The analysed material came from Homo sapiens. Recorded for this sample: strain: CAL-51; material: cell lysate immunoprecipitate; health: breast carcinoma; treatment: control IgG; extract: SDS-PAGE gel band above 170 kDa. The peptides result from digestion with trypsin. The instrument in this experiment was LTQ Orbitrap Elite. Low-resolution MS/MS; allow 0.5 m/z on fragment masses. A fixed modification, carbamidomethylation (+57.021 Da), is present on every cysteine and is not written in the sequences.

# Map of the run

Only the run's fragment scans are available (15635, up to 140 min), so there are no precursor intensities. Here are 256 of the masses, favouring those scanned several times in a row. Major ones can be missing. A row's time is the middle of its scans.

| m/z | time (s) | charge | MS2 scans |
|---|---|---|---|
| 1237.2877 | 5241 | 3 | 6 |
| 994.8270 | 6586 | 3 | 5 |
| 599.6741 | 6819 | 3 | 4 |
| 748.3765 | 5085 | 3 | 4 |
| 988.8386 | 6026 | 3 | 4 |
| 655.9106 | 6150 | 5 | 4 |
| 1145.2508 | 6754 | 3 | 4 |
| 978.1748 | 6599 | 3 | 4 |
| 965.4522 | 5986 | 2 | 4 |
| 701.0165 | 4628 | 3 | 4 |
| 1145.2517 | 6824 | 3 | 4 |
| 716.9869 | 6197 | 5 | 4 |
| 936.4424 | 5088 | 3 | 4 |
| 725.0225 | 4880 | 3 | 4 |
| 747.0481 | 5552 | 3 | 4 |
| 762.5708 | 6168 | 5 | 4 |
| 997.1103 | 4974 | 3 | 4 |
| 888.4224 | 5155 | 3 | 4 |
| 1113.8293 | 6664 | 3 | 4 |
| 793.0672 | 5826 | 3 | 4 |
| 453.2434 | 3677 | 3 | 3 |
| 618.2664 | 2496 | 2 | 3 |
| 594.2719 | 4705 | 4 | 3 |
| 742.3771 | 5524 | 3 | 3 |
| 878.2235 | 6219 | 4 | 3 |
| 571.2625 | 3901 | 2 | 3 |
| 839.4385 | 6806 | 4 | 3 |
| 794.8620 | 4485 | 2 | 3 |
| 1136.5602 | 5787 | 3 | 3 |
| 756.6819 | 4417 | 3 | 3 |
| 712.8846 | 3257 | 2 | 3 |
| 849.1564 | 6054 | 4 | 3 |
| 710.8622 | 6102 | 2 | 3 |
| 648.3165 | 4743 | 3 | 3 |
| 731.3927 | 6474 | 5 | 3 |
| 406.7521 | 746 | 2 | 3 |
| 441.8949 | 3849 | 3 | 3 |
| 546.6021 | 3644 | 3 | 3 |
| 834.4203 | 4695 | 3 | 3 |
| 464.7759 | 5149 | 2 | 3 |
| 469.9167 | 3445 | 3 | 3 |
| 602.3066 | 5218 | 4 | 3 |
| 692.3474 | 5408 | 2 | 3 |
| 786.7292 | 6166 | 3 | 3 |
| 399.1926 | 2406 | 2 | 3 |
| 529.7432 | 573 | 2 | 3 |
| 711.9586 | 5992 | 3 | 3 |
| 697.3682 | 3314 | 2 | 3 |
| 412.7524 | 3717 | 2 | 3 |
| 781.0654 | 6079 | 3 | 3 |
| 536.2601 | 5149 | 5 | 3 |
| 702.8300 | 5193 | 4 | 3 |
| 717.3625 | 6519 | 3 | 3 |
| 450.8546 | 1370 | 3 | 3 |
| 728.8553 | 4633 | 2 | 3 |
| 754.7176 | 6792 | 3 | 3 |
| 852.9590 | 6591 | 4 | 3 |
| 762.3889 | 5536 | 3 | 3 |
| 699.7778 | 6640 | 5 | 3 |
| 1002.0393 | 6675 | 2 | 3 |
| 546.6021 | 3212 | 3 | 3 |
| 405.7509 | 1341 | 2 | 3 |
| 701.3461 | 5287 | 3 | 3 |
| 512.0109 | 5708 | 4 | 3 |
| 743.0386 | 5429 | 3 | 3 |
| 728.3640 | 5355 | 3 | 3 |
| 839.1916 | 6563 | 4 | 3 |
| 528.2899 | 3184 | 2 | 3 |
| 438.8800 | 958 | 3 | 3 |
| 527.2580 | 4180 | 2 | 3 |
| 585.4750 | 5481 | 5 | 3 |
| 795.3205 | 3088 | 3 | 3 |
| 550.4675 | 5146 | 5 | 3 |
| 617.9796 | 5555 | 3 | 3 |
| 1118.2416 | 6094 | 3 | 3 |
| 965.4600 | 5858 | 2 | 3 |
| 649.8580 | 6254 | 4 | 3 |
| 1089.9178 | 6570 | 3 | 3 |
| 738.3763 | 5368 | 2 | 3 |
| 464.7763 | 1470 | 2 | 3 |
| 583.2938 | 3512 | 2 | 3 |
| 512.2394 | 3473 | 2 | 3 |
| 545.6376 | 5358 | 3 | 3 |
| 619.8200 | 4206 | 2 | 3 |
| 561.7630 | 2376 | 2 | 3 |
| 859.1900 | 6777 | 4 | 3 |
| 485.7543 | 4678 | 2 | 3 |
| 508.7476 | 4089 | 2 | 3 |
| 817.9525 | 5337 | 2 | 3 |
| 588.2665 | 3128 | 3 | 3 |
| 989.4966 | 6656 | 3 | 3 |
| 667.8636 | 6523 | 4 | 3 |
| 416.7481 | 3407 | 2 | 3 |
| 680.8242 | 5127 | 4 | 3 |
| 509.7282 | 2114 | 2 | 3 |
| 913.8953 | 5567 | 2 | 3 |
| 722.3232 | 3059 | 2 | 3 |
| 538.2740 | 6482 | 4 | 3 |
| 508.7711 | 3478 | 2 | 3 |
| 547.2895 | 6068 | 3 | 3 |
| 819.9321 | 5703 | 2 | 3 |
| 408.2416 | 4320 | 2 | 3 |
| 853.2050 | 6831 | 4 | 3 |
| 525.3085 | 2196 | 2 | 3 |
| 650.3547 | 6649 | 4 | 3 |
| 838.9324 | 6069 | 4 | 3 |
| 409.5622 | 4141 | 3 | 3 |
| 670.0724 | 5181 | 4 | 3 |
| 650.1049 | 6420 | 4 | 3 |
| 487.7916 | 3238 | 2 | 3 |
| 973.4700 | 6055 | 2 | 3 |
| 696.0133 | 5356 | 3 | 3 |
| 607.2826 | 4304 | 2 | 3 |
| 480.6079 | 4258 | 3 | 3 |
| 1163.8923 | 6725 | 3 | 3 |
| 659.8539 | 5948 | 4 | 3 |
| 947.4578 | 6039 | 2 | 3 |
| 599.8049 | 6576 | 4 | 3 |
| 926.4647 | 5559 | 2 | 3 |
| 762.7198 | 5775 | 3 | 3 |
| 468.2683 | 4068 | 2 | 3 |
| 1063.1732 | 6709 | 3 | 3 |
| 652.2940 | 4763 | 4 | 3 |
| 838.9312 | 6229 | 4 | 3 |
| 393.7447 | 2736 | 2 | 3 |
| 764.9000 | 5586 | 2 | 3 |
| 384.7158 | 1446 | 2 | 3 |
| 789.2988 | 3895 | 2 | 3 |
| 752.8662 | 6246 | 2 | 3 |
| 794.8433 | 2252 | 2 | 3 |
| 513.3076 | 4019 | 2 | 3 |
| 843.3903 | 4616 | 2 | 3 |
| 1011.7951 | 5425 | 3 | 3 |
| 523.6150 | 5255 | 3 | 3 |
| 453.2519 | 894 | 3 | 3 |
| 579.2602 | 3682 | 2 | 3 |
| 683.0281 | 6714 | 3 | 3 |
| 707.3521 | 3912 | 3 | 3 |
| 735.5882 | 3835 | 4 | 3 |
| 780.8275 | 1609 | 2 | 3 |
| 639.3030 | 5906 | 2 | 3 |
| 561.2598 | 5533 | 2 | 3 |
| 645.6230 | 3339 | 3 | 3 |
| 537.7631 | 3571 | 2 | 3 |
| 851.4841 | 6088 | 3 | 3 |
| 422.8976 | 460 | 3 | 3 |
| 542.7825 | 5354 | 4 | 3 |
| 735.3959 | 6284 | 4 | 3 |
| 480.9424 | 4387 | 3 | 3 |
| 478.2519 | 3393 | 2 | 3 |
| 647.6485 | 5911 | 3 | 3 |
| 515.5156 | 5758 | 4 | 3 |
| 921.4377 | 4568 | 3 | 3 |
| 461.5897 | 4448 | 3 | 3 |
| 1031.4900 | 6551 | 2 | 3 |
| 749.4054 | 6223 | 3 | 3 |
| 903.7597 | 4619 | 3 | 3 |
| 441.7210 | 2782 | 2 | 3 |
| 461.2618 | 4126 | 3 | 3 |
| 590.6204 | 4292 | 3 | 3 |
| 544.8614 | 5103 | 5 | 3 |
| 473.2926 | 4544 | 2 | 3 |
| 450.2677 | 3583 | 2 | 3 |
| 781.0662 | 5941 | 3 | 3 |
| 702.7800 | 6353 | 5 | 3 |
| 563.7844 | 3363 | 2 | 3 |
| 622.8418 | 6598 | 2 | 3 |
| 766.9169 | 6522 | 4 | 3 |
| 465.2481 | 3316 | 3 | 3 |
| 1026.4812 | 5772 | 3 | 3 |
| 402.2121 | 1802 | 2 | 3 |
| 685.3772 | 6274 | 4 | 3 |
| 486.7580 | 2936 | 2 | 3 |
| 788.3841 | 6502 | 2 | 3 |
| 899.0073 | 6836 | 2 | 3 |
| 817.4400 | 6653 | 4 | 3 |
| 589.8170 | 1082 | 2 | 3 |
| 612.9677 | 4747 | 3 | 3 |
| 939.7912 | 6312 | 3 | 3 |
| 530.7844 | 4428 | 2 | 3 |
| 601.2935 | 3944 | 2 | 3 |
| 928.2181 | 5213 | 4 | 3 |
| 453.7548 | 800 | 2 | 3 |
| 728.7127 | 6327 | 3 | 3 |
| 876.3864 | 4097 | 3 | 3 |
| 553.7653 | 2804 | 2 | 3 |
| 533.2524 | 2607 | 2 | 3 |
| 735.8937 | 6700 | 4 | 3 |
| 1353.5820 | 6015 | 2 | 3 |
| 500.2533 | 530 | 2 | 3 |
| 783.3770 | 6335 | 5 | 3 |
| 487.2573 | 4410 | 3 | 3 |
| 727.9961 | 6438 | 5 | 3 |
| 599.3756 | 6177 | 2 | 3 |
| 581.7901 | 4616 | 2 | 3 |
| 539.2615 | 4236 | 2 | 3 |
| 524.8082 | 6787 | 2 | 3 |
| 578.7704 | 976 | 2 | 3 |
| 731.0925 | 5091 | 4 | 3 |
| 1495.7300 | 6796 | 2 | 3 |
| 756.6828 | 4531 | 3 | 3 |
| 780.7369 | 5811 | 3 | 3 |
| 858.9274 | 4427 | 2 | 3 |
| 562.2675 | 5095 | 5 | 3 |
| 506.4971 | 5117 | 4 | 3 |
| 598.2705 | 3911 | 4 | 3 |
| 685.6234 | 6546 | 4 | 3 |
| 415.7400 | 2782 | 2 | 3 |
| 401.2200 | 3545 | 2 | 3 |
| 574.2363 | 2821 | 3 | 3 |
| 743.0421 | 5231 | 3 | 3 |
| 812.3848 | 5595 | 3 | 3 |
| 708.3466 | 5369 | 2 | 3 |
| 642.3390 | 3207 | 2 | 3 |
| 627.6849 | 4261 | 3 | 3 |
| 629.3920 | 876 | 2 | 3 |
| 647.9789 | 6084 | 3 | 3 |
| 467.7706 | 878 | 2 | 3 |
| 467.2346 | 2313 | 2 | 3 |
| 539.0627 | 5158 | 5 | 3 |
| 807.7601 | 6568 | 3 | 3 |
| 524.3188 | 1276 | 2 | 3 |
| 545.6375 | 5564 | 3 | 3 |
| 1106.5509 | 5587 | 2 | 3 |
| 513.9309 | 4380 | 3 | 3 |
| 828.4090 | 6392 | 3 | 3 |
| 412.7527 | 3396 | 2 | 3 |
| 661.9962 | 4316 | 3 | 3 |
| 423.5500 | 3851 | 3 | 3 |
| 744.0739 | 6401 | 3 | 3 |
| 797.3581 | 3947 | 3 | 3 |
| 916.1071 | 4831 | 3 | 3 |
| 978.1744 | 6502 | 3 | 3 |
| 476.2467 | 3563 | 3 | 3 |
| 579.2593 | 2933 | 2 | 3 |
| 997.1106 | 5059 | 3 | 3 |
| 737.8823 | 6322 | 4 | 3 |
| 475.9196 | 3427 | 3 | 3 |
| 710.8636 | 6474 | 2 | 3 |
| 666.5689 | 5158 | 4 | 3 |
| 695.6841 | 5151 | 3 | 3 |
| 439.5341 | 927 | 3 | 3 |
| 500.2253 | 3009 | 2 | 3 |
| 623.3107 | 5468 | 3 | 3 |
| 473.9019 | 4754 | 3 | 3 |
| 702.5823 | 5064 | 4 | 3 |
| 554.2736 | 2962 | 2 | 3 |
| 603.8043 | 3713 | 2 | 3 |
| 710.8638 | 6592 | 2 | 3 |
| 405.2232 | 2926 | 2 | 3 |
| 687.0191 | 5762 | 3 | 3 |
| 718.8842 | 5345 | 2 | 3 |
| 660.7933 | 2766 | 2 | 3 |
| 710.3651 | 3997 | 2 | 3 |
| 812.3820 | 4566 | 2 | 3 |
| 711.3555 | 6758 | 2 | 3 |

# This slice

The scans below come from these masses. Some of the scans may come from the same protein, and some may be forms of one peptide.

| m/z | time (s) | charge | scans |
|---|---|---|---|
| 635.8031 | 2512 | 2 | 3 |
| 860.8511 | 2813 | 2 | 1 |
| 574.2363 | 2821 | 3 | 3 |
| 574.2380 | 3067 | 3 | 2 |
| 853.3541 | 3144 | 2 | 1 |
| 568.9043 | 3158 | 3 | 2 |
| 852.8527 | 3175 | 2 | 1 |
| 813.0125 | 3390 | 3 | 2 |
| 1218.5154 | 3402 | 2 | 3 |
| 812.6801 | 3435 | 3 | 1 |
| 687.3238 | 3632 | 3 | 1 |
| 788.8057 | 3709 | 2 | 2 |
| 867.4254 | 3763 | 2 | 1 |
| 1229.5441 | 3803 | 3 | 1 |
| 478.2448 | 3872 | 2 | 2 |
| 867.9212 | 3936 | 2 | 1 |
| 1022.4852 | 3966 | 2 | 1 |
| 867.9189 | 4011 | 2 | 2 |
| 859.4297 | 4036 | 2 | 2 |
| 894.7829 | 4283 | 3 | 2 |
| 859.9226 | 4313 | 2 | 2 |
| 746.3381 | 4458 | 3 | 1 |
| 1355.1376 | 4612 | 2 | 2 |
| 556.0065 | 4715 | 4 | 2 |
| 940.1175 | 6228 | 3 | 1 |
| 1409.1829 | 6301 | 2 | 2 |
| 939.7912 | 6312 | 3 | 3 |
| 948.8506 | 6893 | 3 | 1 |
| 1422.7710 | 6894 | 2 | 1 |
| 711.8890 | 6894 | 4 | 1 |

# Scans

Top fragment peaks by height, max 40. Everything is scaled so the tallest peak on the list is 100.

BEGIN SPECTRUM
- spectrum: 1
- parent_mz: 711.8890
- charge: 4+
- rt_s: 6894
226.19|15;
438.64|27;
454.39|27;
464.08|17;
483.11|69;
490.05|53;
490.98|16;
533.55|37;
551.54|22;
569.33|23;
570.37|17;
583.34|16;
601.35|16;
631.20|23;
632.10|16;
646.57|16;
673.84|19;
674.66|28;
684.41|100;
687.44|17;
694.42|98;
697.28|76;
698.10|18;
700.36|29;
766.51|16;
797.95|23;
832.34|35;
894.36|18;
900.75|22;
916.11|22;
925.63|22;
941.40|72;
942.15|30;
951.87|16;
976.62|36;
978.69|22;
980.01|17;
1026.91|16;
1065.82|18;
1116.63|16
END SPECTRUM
Putative peptide: QTILIPQVAYTYSTTVSPAVQEPPLK
Estimated confidence: 90%
Could also be: none in contention
Fragment annotation: y4 454.39; b9^2 483.11; y9^2 490.05; y10^2 533.55; b5-H2O 551.54; b5 569.33; y5 583.34; y6-NH3 694.42; a7 766.51; b15-H2O^2 832.34; y17^2 941.40; y18^2 976.62; y9 978.69; y10 1065.82

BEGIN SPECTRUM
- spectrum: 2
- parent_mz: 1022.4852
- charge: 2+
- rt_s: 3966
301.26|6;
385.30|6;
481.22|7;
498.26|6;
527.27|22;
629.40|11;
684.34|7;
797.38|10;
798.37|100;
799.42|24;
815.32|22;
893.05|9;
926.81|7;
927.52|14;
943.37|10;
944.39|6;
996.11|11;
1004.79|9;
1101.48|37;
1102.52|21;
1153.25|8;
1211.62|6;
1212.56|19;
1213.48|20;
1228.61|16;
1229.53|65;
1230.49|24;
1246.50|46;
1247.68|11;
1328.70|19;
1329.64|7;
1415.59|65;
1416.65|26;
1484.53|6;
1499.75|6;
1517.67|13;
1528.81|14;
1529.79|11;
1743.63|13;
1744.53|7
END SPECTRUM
Putative peptide: MQAGQISVQSSEPSSPEPGK
Estimated confidence: 99%
Could also be: none in contention
Fragment annotation: y3 301.26; b5-H2O 498.26; y5 527.27; b6 629.40; y7-NH3 684.34; b8-H2O 797.38; y8 798.37; y8 13C 799.42; b8 815.32; y18^2 893.05; y9 927.52; b9 943.37; b9 13C 944.39; y11 1101.48; y11 13C 1102.52; y12-H2O 1211.62; y12-NH3 1212.56; b12-H2O 1228.61; y12 1229.53; y12 13C 1230.49; b12 1246.50; b12 13C 1247.68; y13 1328.70; y13 13C 1329.64; y14 1415.59; y14 13C 1416.65; b15-H2O 1499.75; b15 1517.67; y15 1528.81; y15 13C 1529.79; b17 1743.63; b17 13C 1744.53

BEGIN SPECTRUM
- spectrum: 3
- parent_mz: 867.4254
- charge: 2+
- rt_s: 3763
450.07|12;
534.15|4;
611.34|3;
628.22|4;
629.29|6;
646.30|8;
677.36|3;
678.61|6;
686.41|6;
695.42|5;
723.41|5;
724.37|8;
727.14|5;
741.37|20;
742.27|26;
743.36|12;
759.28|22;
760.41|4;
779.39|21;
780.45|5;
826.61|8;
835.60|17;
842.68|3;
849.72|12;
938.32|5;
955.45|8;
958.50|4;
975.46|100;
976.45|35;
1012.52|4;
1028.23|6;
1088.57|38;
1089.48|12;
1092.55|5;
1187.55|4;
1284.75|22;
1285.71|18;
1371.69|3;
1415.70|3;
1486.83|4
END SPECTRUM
Putative peptide: M(ox)TNSPVLPVGSTTNGSR
Estimated confidence: 99%
Could also be: none in contention
Fragment annotation: b4 450.07; y5 534.15; b6-H2O 628.22; b6-NH3 629.29; b6 646.30; y14-H2O^2 677.36; y14^2 686.41; b7-H2O 741.37; b7-NH3 742.27; b7-NH3 13C 743.36; b7 759.28; b7 13C 760.41; y8 779.39; y8 13C 780.45; b9-NH3 938.32; b9 955.45; y10-NH3 958.50; y10 975.46; y10 13C 976.45; b10 1012.52; y11 1088.57; y11 13C 1089.48; y12 1187.55; y13 1284.75; y13 13C 1285.71; y14 1371.69; b14 1415.70

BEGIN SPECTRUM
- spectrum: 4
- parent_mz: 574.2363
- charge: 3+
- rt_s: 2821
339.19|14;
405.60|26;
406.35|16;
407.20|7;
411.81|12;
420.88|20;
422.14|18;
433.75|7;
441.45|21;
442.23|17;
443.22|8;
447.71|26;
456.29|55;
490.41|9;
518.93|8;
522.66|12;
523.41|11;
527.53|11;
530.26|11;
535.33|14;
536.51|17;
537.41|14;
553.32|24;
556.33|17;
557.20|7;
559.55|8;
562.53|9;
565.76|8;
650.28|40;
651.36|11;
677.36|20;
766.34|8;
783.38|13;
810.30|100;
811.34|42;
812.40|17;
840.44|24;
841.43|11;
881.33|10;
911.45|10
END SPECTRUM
Putative peptide: KTENGM(ox)YACDLCDK
Estimated confidence: 99%
Could also be: none in contention
Fragment annotation: b6^2 339.19; b7-H2O^2 411.81; b7^2 420.88; y3 422.14; y7^2 441.45; b8^2 456.29; y8^2 522.66; b5 530.26; y4 535.33; b9^2 536.51; y5 650.28; y5 13C 651.36; b6 677.36; y6 810.30; y6 13C 811.34; b7 840.44; b7 13C 841.43; y7 881.33; b8 911.45

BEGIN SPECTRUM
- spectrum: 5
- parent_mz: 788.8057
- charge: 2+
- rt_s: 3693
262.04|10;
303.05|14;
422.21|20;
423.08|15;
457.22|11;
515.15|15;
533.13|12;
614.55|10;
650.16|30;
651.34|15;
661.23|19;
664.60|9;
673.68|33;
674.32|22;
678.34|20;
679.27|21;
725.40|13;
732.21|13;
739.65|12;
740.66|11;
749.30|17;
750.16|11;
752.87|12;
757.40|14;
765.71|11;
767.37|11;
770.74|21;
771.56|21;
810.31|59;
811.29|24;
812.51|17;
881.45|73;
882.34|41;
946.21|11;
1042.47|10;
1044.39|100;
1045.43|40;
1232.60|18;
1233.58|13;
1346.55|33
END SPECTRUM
Against scan 4, the neutral mass is about 144.09 Da lighter. Recurring here: that scan's y3, y5, y6 and y7. Shifted by that mass: scan 4's b6 to 533.13 (b5 here), b8 to 767.37 (b7 here).
Putative peptide: TENGMYACDLCDK
Estimated confidence: 99%
Could also be: none in contention
Fragment annotation: y2 262.04; y3 422.21; b5-H2O 515.15; b5 533.13; y5 650.16; y5 13C 651.34; y11^2 673.68; b6-H2O 678.34; b6-NH3 679.27; b7-H2O 749.30; b7-H2O 13C 750.16; b7 767.37; y6 810.31; y6 13C 811.29; y7 881.45; y7 13C 882.34; b9 1042.47; y8 1044.39; y8 13C 1045.43; y10 1232.60; y10 13C 1233.58; y11 1346.55

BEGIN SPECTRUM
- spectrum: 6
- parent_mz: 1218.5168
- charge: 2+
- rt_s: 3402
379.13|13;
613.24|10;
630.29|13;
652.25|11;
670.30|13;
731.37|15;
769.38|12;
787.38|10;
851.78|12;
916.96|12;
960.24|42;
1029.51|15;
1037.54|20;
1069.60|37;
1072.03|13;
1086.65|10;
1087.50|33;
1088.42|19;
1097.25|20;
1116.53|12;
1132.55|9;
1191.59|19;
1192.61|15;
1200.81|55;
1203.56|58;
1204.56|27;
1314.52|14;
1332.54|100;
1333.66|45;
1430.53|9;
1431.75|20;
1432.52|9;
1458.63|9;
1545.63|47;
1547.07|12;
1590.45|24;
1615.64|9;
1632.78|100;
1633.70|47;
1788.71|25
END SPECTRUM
Putative peptide: QDTSSEGVSNVEDQNDSDSTPPK
Estimated confidence: 99%
Could also be: none in contention
Fragment annotation: b6-H2O 630.29; y7 731.37; b8-NH3 787.38; y9 960.24; y20-H2O^2 1037.54; b11-NH3 1087.50; y21^2 1097.25; y11 1203.56; y11 13C 1204.56; y12-H2O 1314.52; y12 1332.54; y12 13C 1333.66; y13 1431.75; b14-H2O 1458.63; y14 1545.63; b15 1590.45; y15-NH3 1615.64; y15 1632.78; y15 13C 1633.70; y17 1788.71

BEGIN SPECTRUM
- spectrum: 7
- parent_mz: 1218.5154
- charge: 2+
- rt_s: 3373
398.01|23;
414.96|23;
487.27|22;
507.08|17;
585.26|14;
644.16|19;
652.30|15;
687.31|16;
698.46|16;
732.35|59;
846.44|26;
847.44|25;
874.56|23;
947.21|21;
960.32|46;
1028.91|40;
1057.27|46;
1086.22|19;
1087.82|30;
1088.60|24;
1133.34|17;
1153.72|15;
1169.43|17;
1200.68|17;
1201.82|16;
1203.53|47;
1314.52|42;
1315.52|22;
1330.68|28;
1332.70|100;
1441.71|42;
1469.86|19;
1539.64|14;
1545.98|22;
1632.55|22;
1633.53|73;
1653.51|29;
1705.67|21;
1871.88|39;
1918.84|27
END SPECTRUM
Same precursor as scan 6 and at about the same time. Recurring here: that scan's y9, y11, y12, y14 and y15.
Putative peptide: QDTSSEGVSNVEDQNDSDSTPPK
Estimated confidence: 90%
Could also be: none in contention
Fragment annotation: y6 644.16; b7-H2O 687.31; y8 846.44; b9-NH3 874.56; y9 960.32; y11 1203.53; b13-H2O 1330.68; y12 1332.70; y14 1545.98; y15 1632.55; b16 1705.67

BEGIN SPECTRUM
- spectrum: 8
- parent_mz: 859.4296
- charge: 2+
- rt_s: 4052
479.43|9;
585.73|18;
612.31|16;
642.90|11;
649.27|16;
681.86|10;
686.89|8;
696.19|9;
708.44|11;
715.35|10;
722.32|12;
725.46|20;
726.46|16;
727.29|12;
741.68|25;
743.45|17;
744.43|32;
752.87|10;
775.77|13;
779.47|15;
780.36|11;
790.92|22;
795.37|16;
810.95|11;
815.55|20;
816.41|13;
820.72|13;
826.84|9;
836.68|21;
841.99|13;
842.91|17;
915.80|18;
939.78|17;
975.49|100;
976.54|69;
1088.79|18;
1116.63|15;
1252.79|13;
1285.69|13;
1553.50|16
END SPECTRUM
Relative to scan 3, the neutral mass is about 15.99 Da lighter. The peaks in common include scan 3's y8, y10 and y11. Shifted by that mass: scan 3's b7 to 743.45, b9 to 939.78.
Putative peptide: MTNSPVLPVGSTTNGSR
Estimated confidence: 90%
Could also be: none in contention
Fragment annotation: b6-H2O 612.31; y13^2 642.90; a7 715.35; y7 722.32; b7-H2O 725.46; b7 743.45; y8 779.47; b9 939.78; y10 975.49; y10 13C 976.54; y11 1088.79; b13 1285.69

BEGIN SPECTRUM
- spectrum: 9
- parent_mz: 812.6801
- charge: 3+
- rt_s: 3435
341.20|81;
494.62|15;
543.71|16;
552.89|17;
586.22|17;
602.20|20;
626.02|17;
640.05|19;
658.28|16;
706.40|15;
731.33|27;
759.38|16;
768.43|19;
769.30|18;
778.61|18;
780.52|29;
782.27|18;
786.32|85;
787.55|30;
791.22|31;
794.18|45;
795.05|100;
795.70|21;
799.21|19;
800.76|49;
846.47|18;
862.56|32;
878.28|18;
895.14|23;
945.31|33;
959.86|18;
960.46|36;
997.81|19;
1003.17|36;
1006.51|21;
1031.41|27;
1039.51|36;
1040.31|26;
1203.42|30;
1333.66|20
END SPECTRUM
The same neutral mass as scan 6, at another charge. The peaks in common include that scan's y7, y9 and y11.
Putative peptide: QDTSSEGVSNVEDQNDSDSTPPK
Estimated confidence: 90%
Could also be: none in contention
Fragment annotation: y3 341.20; b11-H2O^2 543.71; b11^2 552.89; y11^2 602.20; y7 731.33; b8-H2O 786.32; b15^2 795.70; y8 846.47; y17^2 895.14; b18-H2O^2 945.31; y18^2 959.86; y9 960.46; b19^2 997.81; y19^2 1003.17; b20-H2O^2 1039.51; y11 1203.42

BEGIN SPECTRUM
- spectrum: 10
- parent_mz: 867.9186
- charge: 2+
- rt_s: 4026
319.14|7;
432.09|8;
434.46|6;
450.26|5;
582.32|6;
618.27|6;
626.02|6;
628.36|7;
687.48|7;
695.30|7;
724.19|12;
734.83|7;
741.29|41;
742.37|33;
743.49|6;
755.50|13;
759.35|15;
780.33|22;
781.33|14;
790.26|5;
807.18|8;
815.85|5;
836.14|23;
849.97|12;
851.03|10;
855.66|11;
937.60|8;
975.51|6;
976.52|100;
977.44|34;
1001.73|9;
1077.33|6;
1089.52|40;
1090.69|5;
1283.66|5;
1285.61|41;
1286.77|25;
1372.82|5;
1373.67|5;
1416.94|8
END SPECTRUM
Putative peptide: M(ox)TNSPVLPVGSTTN(deam)GSR
Estimated confidence: 95%
Could also be: none in contention
Fragment annotation: y3 319.14; b4-H2O 432.09; b4 450.26; b6-H2O 628.36; y15-H2O^2 734.83; b7-H2O 741.29; b7 759.35; y8 780.33; b9-H2O 937.60; y10 976.52; y10 13C 977.44; y11 1089.52; y11 13C 1090.69; b13-H2O 1283.66; y13 1285.61; y13 13C 1286.77; y14 1372.82; y14 13C 1373.67

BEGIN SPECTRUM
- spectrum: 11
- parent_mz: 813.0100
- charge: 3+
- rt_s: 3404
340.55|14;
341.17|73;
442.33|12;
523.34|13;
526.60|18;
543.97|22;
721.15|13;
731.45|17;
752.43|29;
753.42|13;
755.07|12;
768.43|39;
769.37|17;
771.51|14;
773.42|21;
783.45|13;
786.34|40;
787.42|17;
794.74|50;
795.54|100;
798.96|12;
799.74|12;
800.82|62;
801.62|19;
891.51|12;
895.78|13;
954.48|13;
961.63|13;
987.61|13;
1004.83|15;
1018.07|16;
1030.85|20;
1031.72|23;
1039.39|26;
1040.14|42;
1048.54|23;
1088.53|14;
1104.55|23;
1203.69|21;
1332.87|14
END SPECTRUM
Putative peptide: QDTSSEGVSNVEDQNDSDSTPPK as its M+1 isotope
Estimated confidence: 80%
Could also be: none in contention
Fragment annotation: y3 341.17; y4 442.33; b11-H2O^2 543.97; y7 731.45; y14^2 773.42; b8-H2O 786.34; b8-H2O 13C 787.42; b15^2 795.54; b9 891.51; b18^2 954.48; b10-H2O 987.61; b20^2 1048.54; y10 1088.53; b11 1104.55; y11 1203.69; y12 1332.87

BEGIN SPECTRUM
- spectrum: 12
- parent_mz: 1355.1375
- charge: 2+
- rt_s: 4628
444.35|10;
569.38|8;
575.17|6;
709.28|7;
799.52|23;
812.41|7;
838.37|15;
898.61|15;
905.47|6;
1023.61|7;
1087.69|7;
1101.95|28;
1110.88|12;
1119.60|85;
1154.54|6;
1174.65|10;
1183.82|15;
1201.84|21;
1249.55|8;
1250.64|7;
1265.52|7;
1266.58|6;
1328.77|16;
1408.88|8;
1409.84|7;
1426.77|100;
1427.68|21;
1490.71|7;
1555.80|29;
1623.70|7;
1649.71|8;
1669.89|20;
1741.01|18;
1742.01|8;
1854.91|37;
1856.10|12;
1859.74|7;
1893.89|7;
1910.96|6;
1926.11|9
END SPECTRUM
Putative peptide: NNDQPQSANANEPQDSTVNLQSPLK
Estimated confidence: 99%
Could also be: none in contention
Fragment annotation: y4 444.35; b5 569.38; y7 799.52; b8-NH3 838.37; y8 898.61; b10-NH3 1023.61; y21-H2O^2 1110.88; y21^2 1119.60; b11 1154.54; y22-H2O^2 1174.65; y22^2 or y11-H2O 1183.82; y11 1201.84; b12-H2O 1265.52; y13-H2O 1408.88; y13 1426.77; y13 13C 1427.68; b14-H2O 1490.71; y14 1555.80; b15 1623.70; y15 1669.89; y16 1741.01; y16 13C 1742.01; y17 1854.91; y17 13C 1856.10; b18-NH3 1893.89; b18 1910.96; y18 1926.11

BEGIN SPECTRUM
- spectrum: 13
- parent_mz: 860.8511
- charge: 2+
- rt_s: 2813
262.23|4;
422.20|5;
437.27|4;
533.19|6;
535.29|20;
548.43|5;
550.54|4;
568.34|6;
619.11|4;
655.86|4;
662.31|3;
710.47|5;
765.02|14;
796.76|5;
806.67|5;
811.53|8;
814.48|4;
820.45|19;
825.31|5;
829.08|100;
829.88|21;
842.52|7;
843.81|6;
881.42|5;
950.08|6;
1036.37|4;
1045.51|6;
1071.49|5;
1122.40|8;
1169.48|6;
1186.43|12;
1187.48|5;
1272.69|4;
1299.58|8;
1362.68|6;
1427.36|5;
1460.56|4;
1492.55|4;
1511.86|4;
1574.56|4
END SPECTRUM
Same neutral mass as scan 4, at another charge and at about the same time. Shared peaks include that scan's y3, y4 and y7.
Putative peptide: KTENGM(ox)YACDLCDK
Estimated confidence: 99%
Could also be: none in contention
Fragment annotation: y2 262.23; y3 422.20; y4 535.29; y13^2 796.76; y7 881.42; b9 1071.49; b10-NH3 1169.48; b10 1186.43; b10 13C 1187.48; b11 1299.58; y11 1362.68

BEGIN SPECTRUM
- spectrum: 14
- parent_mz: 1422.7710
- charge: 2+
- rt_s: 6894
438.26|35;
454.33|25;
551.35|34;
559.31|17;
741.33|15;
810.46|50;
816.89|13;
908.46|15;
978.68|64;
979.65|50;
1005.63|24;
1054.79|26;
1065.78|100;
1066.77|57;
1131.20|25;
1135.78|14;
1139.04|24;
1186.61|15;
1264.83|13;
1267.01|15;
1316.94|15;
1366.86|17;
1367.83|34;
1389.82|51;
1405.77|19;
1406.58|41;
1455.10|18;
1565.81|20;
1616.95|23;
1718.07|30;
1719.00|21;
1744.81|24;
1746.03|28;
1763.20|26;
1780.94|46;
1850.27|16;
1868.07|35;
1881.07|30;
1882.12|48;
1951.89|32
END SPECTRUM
Same neutral mass as scan 1, at another charge and at about the same time. Shared peaks include that scan's y4, y9 and y10.
Putative peptide: QTILIPQVAYTYSTTVSPAVQEPPLK
Estimated confidence: 90%
Could also be: none in contention
Fragment annotation: b4-H2O 438.26; y4 454.33; b5-H2O 551.35; y7 810.46; y9 978.68; y9 13C 979.65; y10 1065.78; y10 13C 1066.77; y21^2 1139.04; y13 1366.86; y15 1616.95; y16 1718.07; y16 13C 1719.00; b16-NH3 1763.20; y17 1881.07; y18 1951.89

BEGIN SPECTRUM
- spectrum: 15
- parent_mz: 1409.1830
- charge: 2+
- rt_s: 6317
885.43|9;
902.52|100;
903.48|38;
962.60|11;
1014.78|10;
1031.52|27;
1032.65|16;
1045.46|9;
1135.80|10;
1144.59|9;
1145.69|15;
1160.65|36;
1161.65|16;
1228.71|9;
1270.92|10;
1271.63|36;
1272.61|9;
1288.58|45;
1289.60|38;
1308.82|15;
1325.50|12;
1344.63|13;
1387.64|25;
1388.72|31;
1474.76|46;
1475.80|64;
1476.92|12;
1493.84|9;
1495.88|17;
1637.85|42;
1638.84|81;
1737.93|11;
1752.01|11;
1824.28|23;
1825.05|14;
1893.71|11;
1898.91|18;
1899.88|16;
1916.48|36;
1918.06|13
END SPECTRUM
Putative peptide: STITSVYQNSVYSVQEEPLNLSCAK
Estimated confidence: 90%
Could also be: none in contention
Fragment annotation: y8-NH3 885.43; y8 902.52; y8 13C 903.48; y9 1031.52; y9 13C 1032.65; y10 1160.65; y10 13C 1161.65; y11-NH3 1271.63; y11-NH3 13C 1272.61; y11 1288.58; y11 13C 1289.60; y12 1387.64; y13 1474.76; y14 1637.85; b17-NH3 1898.91; b17-NH3 13C 1899.88

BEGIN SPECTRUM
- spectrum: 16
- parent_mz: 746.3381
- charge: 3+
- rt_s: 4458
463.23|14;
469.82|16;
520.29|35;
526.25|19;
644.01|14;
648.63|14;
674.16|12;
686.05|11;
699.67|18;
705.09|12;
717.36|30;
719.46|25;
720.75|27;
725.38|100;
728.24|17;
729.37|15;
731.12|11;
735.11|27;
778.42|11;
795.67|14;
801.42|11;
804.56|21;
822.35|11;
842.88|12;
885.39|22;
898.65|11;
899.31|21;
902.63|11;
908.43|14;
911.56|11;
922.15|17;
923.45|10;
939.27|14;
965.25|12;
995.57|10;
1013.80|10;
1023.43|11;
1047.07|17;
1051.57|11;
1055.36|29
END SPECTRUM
Compared with scan 4, this peptide measures about 516.31 Da heavier. The peaks in common include scan 4's b8. Moved by the same mass, divided by the ion's charge: scan 4's y4 to 1051.57 (y8 here), y7^2 to 699.67 (y11^2 here).
Putative peptide: KTENGM(ox)YACDLCDKIFQK
Estimated confidence: 90%
Could also be: none in contention
Fragment annotation: y11^2 699.67; y6 778.42; b7-H2O 822.35; b15^2 908.43; b8 911.56; y8 1051.57

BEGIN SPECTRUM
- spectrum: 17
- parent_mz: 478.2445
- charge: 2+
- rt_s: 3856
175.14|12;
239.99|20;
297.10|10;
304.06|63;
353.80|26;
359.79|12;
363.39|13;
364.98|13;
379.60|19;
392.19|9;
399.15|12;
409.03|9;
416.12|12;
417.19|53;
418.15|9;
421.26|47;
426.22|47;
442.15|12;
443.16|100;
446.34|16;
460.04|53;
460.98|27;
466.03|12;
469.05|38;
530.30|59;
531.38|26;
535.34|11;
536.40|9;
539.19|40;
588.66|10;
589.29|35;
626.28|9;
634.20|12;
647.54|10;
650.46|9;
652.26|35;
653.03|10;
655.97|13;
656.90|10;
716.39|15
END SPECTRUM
Putative peptide: (pyro)-QQGELLER
Estimated confidence: 99%
Could also be: none in contention
Fragment annotation: y1 175.14; b2 239.99; b3 297.10; y2 304.06; y3-H2O 399.15; b4-NH3 409.03; y3 417.19; y3 13C 418.15; b4 426.22; precursor-H2O^2 469.05; y4 530.30; y4 13C 531.38; b5 539.19; b6-H2O 634.20; b6 652.26; y6 716.39

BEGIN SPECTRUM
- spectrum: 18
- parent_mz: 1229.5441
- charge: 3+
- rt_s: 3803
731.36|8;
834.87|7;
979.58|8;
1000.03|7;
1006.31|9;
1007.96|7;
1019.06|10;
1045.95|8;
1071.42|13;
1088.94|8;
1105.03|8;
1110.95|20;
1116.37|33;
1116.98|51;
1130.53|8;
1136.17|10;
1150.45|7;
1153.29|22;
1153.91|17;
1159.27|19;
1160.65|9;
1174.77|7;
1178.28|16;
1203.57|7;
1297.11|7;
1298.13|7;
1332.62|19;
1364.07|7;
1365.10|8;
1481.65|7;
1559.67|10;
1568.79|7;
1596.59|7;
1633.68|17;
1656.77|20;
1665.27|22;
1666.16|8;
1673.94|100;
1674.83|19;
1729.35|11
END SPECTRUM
Compared with scan 6, the neutral mass is about 1250.59 Da heavier. Recurring here: that scan's y7, y11 and y12.
Putative peptide: VIQPNGNQDERQDTSSEGVSNVEDQNDSDSTPPK
Estimated confidence: 60%
Could also be: none in contention
Fragment annotation: y7 731.36; b19-H2O^2 1019.06; y29^3 1045.95; b20^2 or y10-NH3 1071.42; y31^3 1116.37; y32^3 1159.27; b22^2 1178.28; y11 1203.57; y12 1332.62; b25^2 1364.07; y31^2 or b31^2 1673.94

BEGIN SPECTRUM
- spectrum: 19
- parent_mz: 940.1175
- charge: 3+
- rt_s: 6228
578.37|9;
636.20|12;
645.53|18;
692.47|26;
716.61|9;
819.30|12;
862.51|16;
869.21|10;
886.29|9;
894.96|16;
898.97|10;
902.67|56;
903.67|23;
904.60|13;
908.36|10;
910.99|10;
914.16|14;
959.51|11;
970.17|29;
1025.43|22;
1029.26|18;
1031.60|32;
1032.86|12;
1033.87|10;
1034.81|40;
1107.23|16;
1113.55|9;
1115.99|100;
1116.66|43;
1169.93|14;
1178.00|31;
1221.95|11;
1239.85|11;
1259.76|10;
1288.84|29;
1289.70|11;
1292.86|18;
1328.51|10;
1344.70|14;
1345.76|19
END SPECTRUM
Compared with scan 15, the neutral mass is about 0.98 Da heavier. Shared peaks include that scan's y8, y9 and y11.
Putative peptide: STITSVYQN(deam)SVYSVQEEPLNLSCAK
Estimated confidence: 60%
Could also be: STITSVYQ(deam)NSVYSVQEEPLNLSCAK (15%); STITSVYQNSVYSVQ(deam)EEPLNLSCAK (5%)
Too few site-determining ions to place the modification firmly.
Fragment annotation for the leading candidate: y5 578.37; y6 692.47; b13^2 716.61; b8-H2O 862.51; y15^2 869.21; y8 902.67; y8 13C 903.67; y17^2 970.17; y9 1031.60; y19^2 1115.99; b21^2 1178.00; y11 1288.84; y11 13C 1289.70; b12 1344.70

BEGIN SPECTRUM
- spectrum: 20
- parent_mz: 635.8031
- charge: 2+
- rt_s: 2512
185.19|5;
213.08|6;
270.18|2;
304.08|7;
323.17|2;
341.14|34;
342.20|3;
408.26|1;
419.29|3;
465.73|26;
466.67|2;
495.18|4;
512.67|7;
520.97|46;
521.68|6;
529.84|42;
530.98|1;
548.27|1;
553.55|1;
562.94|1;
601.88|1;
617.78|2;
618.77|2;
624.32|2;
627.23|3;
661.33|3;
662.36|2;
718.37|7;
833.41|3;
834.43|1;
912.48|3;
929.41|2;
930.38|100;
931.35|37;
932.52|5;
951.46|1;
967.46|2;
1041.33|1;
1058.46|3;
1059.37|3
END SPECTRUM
Putative peptide: VIQPN(deam)GNQDER
Estimated confidence: 95%
Could also be: none in contention
Fragment annotation: a2 185.19; b2 213.08; y2 304.08; b3 341.14; y3 419.29; y8^2 465.73; y9-H2O^2 520.97; y9^2 529.84; y5 661.33; y5 13C 662.36; y6 718.37; y7 833.41; y8-H2O 912.48; y8 930.38; y8 13C 931.35; b9 967.46; y9 1058.46

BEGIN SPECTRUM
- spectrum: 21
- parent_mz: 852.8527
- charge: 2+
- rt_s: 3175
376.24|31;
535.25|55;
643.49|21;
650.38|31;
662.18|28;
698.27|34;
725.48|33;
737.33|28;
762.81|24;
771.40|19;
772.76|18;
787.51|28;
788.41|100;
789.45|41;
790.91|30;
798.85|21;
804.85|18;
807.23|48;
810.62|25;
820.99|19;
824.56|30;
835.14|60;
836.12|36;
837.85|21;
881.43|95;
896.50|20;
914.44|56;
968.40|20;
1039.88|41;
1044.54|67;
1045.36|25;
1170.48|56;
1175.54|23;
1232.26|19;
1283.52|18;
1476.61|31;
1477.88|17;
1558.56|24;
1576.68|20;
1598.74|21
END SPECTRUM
Compared with scan 4, the neutral mass is about 16.00 Da lighter. Recurring here: that scan's y4, y5, y6 and y7. Shifted by that mass: scan 4's b7 to 824.56.
Putative peptide: KTENGMYACDLCDK
Estimated confidence: 99%
Could also be: none in contention
Fragment annotation: y4 535.25; b6-H2O 643.49; y5 650.38; y6 810.62; b7 824.56; y7 881.43; y8 1044.54; y8 13C 1045.36; b10 1170.48; y9 1175.54; y10 1232.26; b11 1283.52; b13 1558.56; y13 1576.68

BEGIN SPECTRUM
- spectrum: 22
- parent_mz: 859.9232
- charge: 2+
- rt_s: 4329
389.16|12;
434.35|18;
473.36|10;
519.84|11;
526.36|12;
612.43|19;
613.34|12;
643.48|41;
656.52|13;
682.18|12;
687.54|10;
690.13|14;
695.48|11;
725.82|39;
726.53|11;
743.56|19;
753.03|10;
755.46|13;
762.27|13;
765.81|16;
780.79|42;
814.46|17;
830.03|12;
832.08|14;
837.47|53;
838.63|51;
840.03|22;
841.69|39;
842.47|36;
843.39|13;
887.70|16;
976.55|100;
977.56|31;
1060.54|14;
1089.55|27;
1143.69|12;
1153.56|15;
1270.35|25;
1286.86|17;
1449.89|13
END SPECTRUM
Compared with scan 10, this peptide measures about 15.99 Da lighter. Shared peaks include that scan's y8, y10 and y11. Moved by the same mass: that scan's b7 to 743.56.
Putative peptide: MTNSPVLPVGSTTN(deam)GSR
Estimated confidence: 70%
Could also be: none in contention
Fragment annotation: y4 or b4 434.35; b6-H2O 612.43; y13^2 643.48; b7-NH3 726.53; b7 743.56; y8 780.79; y10 976.55; y10 13C 977.56; y11 1089.55

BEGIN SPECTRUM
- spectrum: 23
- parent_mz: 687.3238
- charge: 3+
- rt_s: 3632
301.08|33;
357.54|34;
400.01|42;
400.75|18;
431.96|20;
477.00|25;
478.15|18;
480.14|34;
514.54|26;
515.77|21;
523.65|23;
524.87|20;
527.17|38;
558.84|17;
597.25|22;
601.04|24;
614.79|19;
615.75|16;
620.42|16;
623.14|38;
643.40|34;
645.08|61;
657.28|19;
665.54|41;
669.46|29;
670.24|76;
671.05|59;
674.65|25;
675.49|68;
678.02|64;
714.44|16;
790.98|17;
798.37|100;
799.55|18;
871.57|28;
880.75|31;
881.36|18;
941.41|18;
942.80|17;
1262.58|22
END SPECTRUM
Against scan 2, the neutral mass is about 15.99 Da heavier. Recurring here: scan 2's y3, y5 and y8. Moved by the same mass: scan 2's b6 to 645.08, b12 to 1262.58.
Putative peptide: M(ox)QAGQISVQSSEPSSPEPGK
Estimated confidence: 90%
Could also be: none in contention
Fragment annotation: y3 301.08; b10^2 523.65; y5 527.17; y6-NH3 597.25; b6 645.08; y8 798.37; y8 13C 799.55; b17-H2O^2 871.57; b17^2 880.75; b9-H2O 941.41; b12 1262.58

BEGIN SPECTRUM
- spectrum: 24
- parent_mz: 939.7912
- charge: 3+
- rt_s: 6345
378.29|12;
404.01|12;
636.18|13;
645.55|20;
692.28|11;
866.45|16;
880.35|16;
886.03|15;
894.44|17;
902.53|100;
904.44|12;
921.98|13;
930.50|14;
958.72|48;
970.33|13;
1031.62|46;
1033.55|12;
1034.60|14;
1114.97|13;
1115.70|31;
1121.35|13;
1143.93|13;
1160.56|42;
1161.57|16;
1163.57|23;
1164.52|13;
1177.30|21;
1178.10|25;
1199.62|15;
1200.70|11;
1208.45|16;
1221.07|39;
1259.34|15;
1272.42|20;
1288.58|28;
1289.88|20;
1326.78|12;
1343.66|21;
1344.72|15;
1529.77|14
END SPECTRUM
Same neutral mass as scan 15, in a different charge state and at about the same time. The peaks in common include that scan's y8, y9, y10 and y11.
Putative peptide: STITSVYQNSVYSVQEEPLNLSCAK
Estimated confidence: 99%
Could also be: none in contention
Fragment annotation: y3 378.29; y6 692.28; b8 880.35; y8 902.53; b17^2 958.72; y9 1031.62; y18^2 1033.55; y19^2 1114.97; y10 1160.56; y10 13C 1161.57; b11-NH3 1163.57; b21^2 1177.30; y21^2 1208.45; b22^2 1221.07; y11 1288.58; b12 1343.66; b12 13C 1344.72; b14 1529.77

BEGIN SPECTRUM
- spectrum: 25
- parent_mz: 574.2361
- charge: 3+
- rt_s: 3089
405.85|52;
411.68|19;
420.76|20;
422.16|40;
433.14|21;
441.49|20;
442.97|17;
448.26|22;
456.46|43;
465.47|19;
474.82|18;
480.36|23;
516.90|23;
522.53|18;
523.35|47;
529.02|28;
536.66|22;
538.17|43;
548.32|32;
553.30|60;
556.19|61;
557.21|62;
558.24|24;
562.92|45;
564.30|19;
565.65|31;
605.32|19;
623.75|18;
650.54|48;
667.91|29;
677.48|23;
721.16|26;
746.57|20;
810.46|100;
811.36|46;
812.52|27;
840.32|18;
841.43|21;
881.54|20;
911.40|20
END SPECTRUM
Same precursor as scan 4, but 4 min later. Shared peaks include that scan's b7^2, b8, b8^2, b9^2, y3, y6, y7 and y7^2.
Putative peptide: KTENGM(ox)YACDLCDK
Estimated confidence: 90%
Could also be: none in contention
Fragment annotation: y6^2 405.85; b7^2 420.76; y3 422.16; y7^2 441.49; b8^2 456.46; b9^2 536.66; y5 or b11^2 650.54; b6 677.48; y12^2 746.57; y6 810.46; y6 13C 811.36; b7 840.32; y7 881.54; b8 911.40

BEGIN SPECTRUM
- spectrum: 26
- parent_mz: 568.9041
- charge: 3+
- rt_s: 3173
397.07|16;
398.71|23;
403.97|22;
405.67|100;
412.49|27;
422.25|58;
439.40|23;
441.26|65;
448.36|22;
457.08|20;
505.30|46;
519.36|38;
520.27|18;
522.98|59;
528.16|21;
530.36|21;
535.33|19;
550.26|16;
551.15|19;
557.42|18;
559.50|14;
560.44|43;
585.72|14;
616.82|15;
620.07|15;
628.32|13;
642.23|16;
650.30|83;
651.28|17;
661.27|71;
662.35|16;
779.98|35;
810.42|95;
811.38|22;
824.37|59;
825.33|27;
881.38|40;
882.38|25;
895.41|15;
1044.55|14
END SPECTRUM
The same neutral mass as scan 21, in a different charge state and at about the same time. Recurring here: scan 21's b7, y4, y5, y6, y7 and y8.
Putative peptide: KTENGMYACDLCDK
Estimated confidence: 99%
Could also be: none in contention
Fragment annotation: y6^2 405.67; y3 422.25; b8-H2O^2 439.40; y7^2 441.26; b8^2 448.36; b9-H2O^2 519.36; y8^2 522.98; b9^2 528.16; b5 530.36; y4 535.33; b10^2 585.72; y10^2 616.82; b11^2 642.23; y5 650.30; y5 13C 651.28; b6 661.27; b6 13C 662.35; b13^2 779.98; y6 810.42; y6 13C 811.38; b7 824.37; b7 13C 825.33; y7 881.38; y7 13C 882.38; b8 895.41; y8 1044.55

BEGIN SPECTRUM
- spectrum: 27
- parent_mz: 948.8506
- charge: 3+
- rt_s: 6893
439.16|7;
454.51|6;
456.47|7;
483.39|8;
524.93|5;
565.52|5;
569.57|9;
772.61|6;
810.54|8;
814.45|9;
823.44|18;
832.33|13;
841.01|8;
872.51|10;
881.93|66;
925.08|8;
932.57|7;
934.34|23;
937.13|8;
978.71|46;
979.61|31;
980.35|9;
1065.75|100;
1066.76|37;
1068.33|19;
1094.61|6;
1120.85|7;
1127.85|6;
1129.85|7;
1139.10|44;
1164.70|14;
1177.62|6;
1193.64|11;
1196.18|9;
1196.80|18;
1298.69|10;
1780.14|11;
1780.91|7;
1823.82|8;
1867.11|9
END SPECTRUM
Same neutral mass as scan 14, in a different charge state and at about the same time. Recurring here: that scan's y4, y7, y9 and y10.
Putative peptide: QTILIPQVAYTYSTTVSPAVQEPPLK
Estimated confidence: 90%
Could also be: none in contention
Fragment annotation: y4 454.51; b4 456.47; y5-H2O 565.52; b5 569.57; y7 810.54; b15-H2O^2 832.33; b15^2 841.01; y8 or b16-H2O^2 881.93; b17-H2O^2 925.08; b17^2 934.34; y9 978.71; y9 13C 979.61; y10 1065.75; y10 13C 1066.76; b10 1127.85; y21-H2O^2 1129.85; y11 1164.70; b22^2 1196.18; b16 1780.14; b17 1867.11

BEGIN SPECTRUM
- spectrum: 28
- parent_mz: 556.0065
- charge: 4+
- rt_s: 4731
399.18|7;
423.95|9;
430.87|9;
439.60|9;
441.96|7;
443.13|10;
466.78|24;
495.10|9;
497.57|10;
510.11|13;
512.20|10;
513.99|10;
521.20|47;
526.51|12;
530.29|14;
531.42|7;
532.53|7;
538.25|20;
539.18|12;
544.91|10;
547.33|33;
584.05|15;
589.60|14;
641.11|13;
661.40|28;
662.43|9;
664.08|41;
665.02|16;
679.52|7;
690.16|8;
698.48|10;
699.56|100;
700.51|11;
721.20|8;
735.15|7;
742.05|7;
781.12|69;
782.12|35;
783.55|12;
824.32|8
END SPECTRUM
Compared with scan 26, this peptide measures about 516.31 Da heavier. Shared peaks include that scan's b5, b6 and b7. Moved by the same mass, divided by the ion's charge: scan 26's y6^2 to 664.08 (y10^2 here), y7^2 to 699.56 (y11^2 here), y8^2 to 781.12 (y12^2 here).
Putative peptide: KTENGMYACDLCDKIFQK
Estimated confidence: 90%
Could also be: none in contention
Fragment annotation: y10^3 443.13; y11^3 466.78; b5-H2O 512.20; y12^3 521.20; y8^2 526.51; b5 530.29; y9^2 584.05; b6 661.40; b6 13C 662.43; y10^2 664.08; y11^2 699.56; y12^2 781.12; b7 824.32

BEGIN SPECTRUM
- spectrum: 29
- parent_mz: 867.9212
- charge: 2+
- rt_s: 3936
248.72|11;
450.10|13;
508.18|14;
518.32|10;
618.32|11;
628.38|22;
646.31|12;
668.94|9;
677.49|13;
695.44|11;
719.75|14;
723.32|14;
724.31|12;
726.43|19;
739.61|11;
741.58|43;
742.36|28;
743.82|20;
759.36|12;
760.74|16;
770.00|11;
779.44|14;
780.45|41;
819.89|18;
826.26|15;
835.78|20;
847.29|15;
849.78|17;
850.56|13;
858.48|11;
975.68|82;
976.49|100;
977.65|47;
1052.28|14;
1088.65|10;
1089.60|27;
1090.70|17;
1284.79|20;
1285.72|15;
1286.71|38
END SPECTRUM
Same precursor as scan 10, but 2 min earlier. Shared peaks include that scan's b4, b7, y8, y10, y11 and y13.
Putative peptide: M(ox)TNSPVLPVGSTTN(deam)GSR
Estimated confidence: 80%
Could also be: none in contention
Fragment annotation: b4 450.10; y5-NH3 518.32; a6 or y6-H2O 618.32; b6-H2O 628.38; b6 646.31; y7 723.32; y15^2 743.82; b7 759.36; y8 780.45; y10 976.49; y10 13C 977.65; y11 1089.60; y11 13C 1090.70; y13 1285.72

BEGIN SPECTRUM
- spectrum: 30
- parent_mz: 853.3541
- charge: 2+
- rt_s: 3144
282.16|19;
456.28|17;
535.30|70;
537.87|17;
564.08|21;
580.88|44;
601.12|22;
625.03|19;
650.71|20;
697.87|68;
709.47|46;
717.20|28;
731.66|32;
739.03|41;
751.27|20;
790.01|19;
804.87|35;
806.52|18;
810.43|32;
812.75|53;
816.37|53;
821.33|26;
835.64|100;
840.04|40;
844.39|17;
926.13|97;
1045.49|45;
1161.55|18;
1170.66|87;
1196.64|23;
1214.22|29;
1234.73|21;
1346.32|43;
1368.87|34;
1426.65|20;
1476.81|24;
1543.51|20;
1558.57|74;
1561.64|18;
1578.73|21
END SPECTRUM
Putative peptide: KTENGMYACDLCDK as its M+1 isotope
Estimated confidence: 75%
Could also be: none in contention
Fragment annotation: b4-NH3 456.28; y4 535.30; b7-H2O 806.52; y6 810.43; b10 1170.66; y11 1346.32; b12-NH3 1426.65; b13 1558.57

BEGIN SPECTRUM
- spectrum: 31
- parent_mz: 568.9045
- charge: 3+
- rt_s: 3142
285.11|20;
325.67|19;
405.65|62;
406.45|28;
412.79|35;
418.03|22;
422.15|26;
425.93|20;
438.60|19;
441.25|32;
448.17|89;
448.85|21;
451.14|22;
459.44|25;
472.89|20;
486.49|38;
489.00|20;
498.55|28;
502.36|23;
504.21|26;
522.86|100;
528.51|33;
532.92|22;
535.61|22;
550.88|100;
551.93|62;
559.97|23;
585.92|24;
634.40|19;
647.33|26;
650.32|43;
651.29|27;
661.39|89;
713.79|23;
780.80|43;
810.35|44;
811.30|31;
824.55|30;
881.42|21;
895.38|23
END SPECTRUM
Same neutral mass as scan 21, in a different charge state. The peaks in common include scan 21's b7, y5, y6 and y7.
Putative peptide: KTENGMYACDLCDK
Estimated confidence: 99%
Could also be: none in contention
Fragment annotation: y5^2 325.67; y6^2 405.65; b7^2 412.79; y3 422.15; y7^2 441.25; b8^2 448.17; y8^2 522.86; b9^2 528.51; b10^2 585.92; y5 650.32; b6 661.39; y6 810.35; b7 824.55; y7 881.42; b8 895.38

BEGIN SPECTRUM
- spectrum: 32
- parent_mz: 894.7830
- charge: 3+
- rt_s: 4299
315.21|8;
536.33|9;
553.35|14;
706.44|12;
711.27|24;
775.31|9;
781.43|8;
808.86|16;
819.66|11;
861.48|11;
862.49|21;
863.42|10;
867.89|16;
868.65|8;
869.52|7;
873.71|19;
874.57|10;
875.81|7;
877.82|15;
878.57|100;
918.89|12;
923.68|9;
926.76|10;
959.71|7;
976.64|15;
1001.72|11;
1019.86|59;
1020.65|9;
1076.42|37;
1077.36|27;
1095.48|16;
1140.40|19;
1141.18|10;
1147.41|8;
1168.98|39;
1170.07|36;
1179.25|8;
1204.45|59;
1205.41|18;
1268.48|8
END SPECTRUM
Putative peptide: M(ox)QAGQISVQSSEPSSPEPGKVNIPAK
Estimated confidence: 90%
Could also be: none in contention
Fragment annotation: y3 315.21; y14^2 711.27; y15^2 775.31; y17^2 862.49; y9 923.68; y18^2 926.76; b9 959.71; y20^2 1019.86; y21^2 1076.42; y22^2 1140.40; y23^2 1168.98; y24^2 1204.45

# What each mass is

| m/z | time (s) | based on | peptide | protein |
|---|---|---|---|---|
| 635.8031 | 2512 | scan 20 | VIQPN(deam)GNQDER | ZEB1 |
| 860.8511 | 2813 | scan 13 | KTENGM(ox)YACDLCDK | ZEB1 |
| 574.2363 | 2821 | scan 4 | KTENGM(ox)YACDLCDK | ZEB1 |
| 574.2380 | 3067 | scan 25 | KTENGM(ox)YACDLCDK | ZEB1 |
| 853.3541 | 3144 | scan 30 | KTENGMYACDLCDK as its M+1 isotope (uncertain) | ZEB1, if the peptide is right |
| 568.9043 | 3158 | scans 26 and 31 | KTENGMYACDLCDK | ZEB1 |
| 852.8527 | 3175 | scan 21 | KTENGMYACDLCDK | ZEB1 |
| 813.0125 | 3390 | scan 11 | QDTSSEGVSNVEDQNDSDSTPPK as its M+1 isotope (uncertain) | ZEB1, if the peptide is right |
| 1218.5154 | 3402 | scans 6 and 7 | QDTSSEGVSNVEDQNDSDSTPPK | ZEB1 |
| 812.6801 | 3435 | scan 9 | QDTSSEGVSNVEDQNDSDSTPPK | ZEB1 |
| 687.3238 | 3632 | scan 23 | M(ox)QAGQISVQSSEPSSPEPGK | ZEB1 |
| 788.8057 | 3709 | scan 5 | TENGMYACDLCDK | ZEB1 |
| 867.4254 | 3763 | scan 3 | M(ox)TNSPVLPVGSTTNGSR | ZEB1 |
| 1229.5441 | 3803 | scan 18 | VIQPNGNQDERQDTSSEGVSNVEDQNDSDSTPPK (uncertain) | ZEB1, if the peptide is right |
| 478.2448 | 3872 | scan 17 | (pyro)-QQGELLER | ZEB1 |
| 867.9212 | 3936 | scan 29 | M(ox)TNSPVLPVGSTTN(deam)GSR (uncertain) | ZEB1, if the peptide is right |
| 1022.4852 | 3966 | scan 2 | MQAGQISVQSSEPSSPEPGK | ZEB1 |
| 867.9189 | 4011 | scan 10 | M(ox)TNSPVLPVGSTTN(deam)GSR | ZEB1 |
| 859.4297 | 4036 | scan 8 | MTNSPVLPVGSTTNGSR | ZEB1 |
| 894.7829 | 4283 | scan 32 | M(ox)QAGQISVQSSEPSSPEPGKVNIPAK | ZEB1 |
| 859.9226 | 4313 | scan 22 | MTNSPVLPVGSTTN(deam)GSR (uncertain) | ZEB1, if the peptide is right |
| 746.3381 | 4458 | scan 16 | KTENGM(ox)YACDLCDKIFQK | ZEB1 |
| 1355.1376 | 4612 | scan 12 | NNDQPQSANANEPQDSTVNLQSPLK | ZEB1 |
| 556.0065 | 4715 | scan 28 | KTENGMYACDLCDKIFQK | ZEB1 |
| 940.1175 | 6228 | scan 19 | STITSVYQN(deam)SVYSVQEEPLNLSCAK (site uncertain) | ZEB1 |
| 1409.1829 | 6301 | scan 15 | STITSVYQNSVYSVQEEPLNLSCAK | ZEB1 |
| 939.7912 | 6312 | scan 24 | STITSVYQNSVYSVQEEPLNLSCAK | ZEB1 |
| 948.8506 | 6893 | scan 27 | QTILIPQVAYTYSTTVSPAVQEPPLK | ZEB1 |
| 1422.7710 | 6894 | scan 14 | QTILIPQVAYTYSTTVSPAVQEPPLK | ZEB1 |
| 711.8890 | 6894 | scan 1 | QTILIPQVAYTYSTTVSPAVQEPPLK | ZEB1 |

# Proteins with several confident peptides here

- Scans 1, 2, 3, 4, 5, 6, 7, 8, 9, 10, 12, 13, 14, 15, 16, 17, 19, 20, 21, 23, 24, 25, 26, 27, 28, 31 and 32: 12 peptides of Zinc finger E-box-binding homeobox 1 (ZEB1, P37275). These scans cover residues 632-699, 742-774, 834-893 and 898-915 of its 1124 residues. Scans 11, 18, 22, 29 and 30 may belong here too.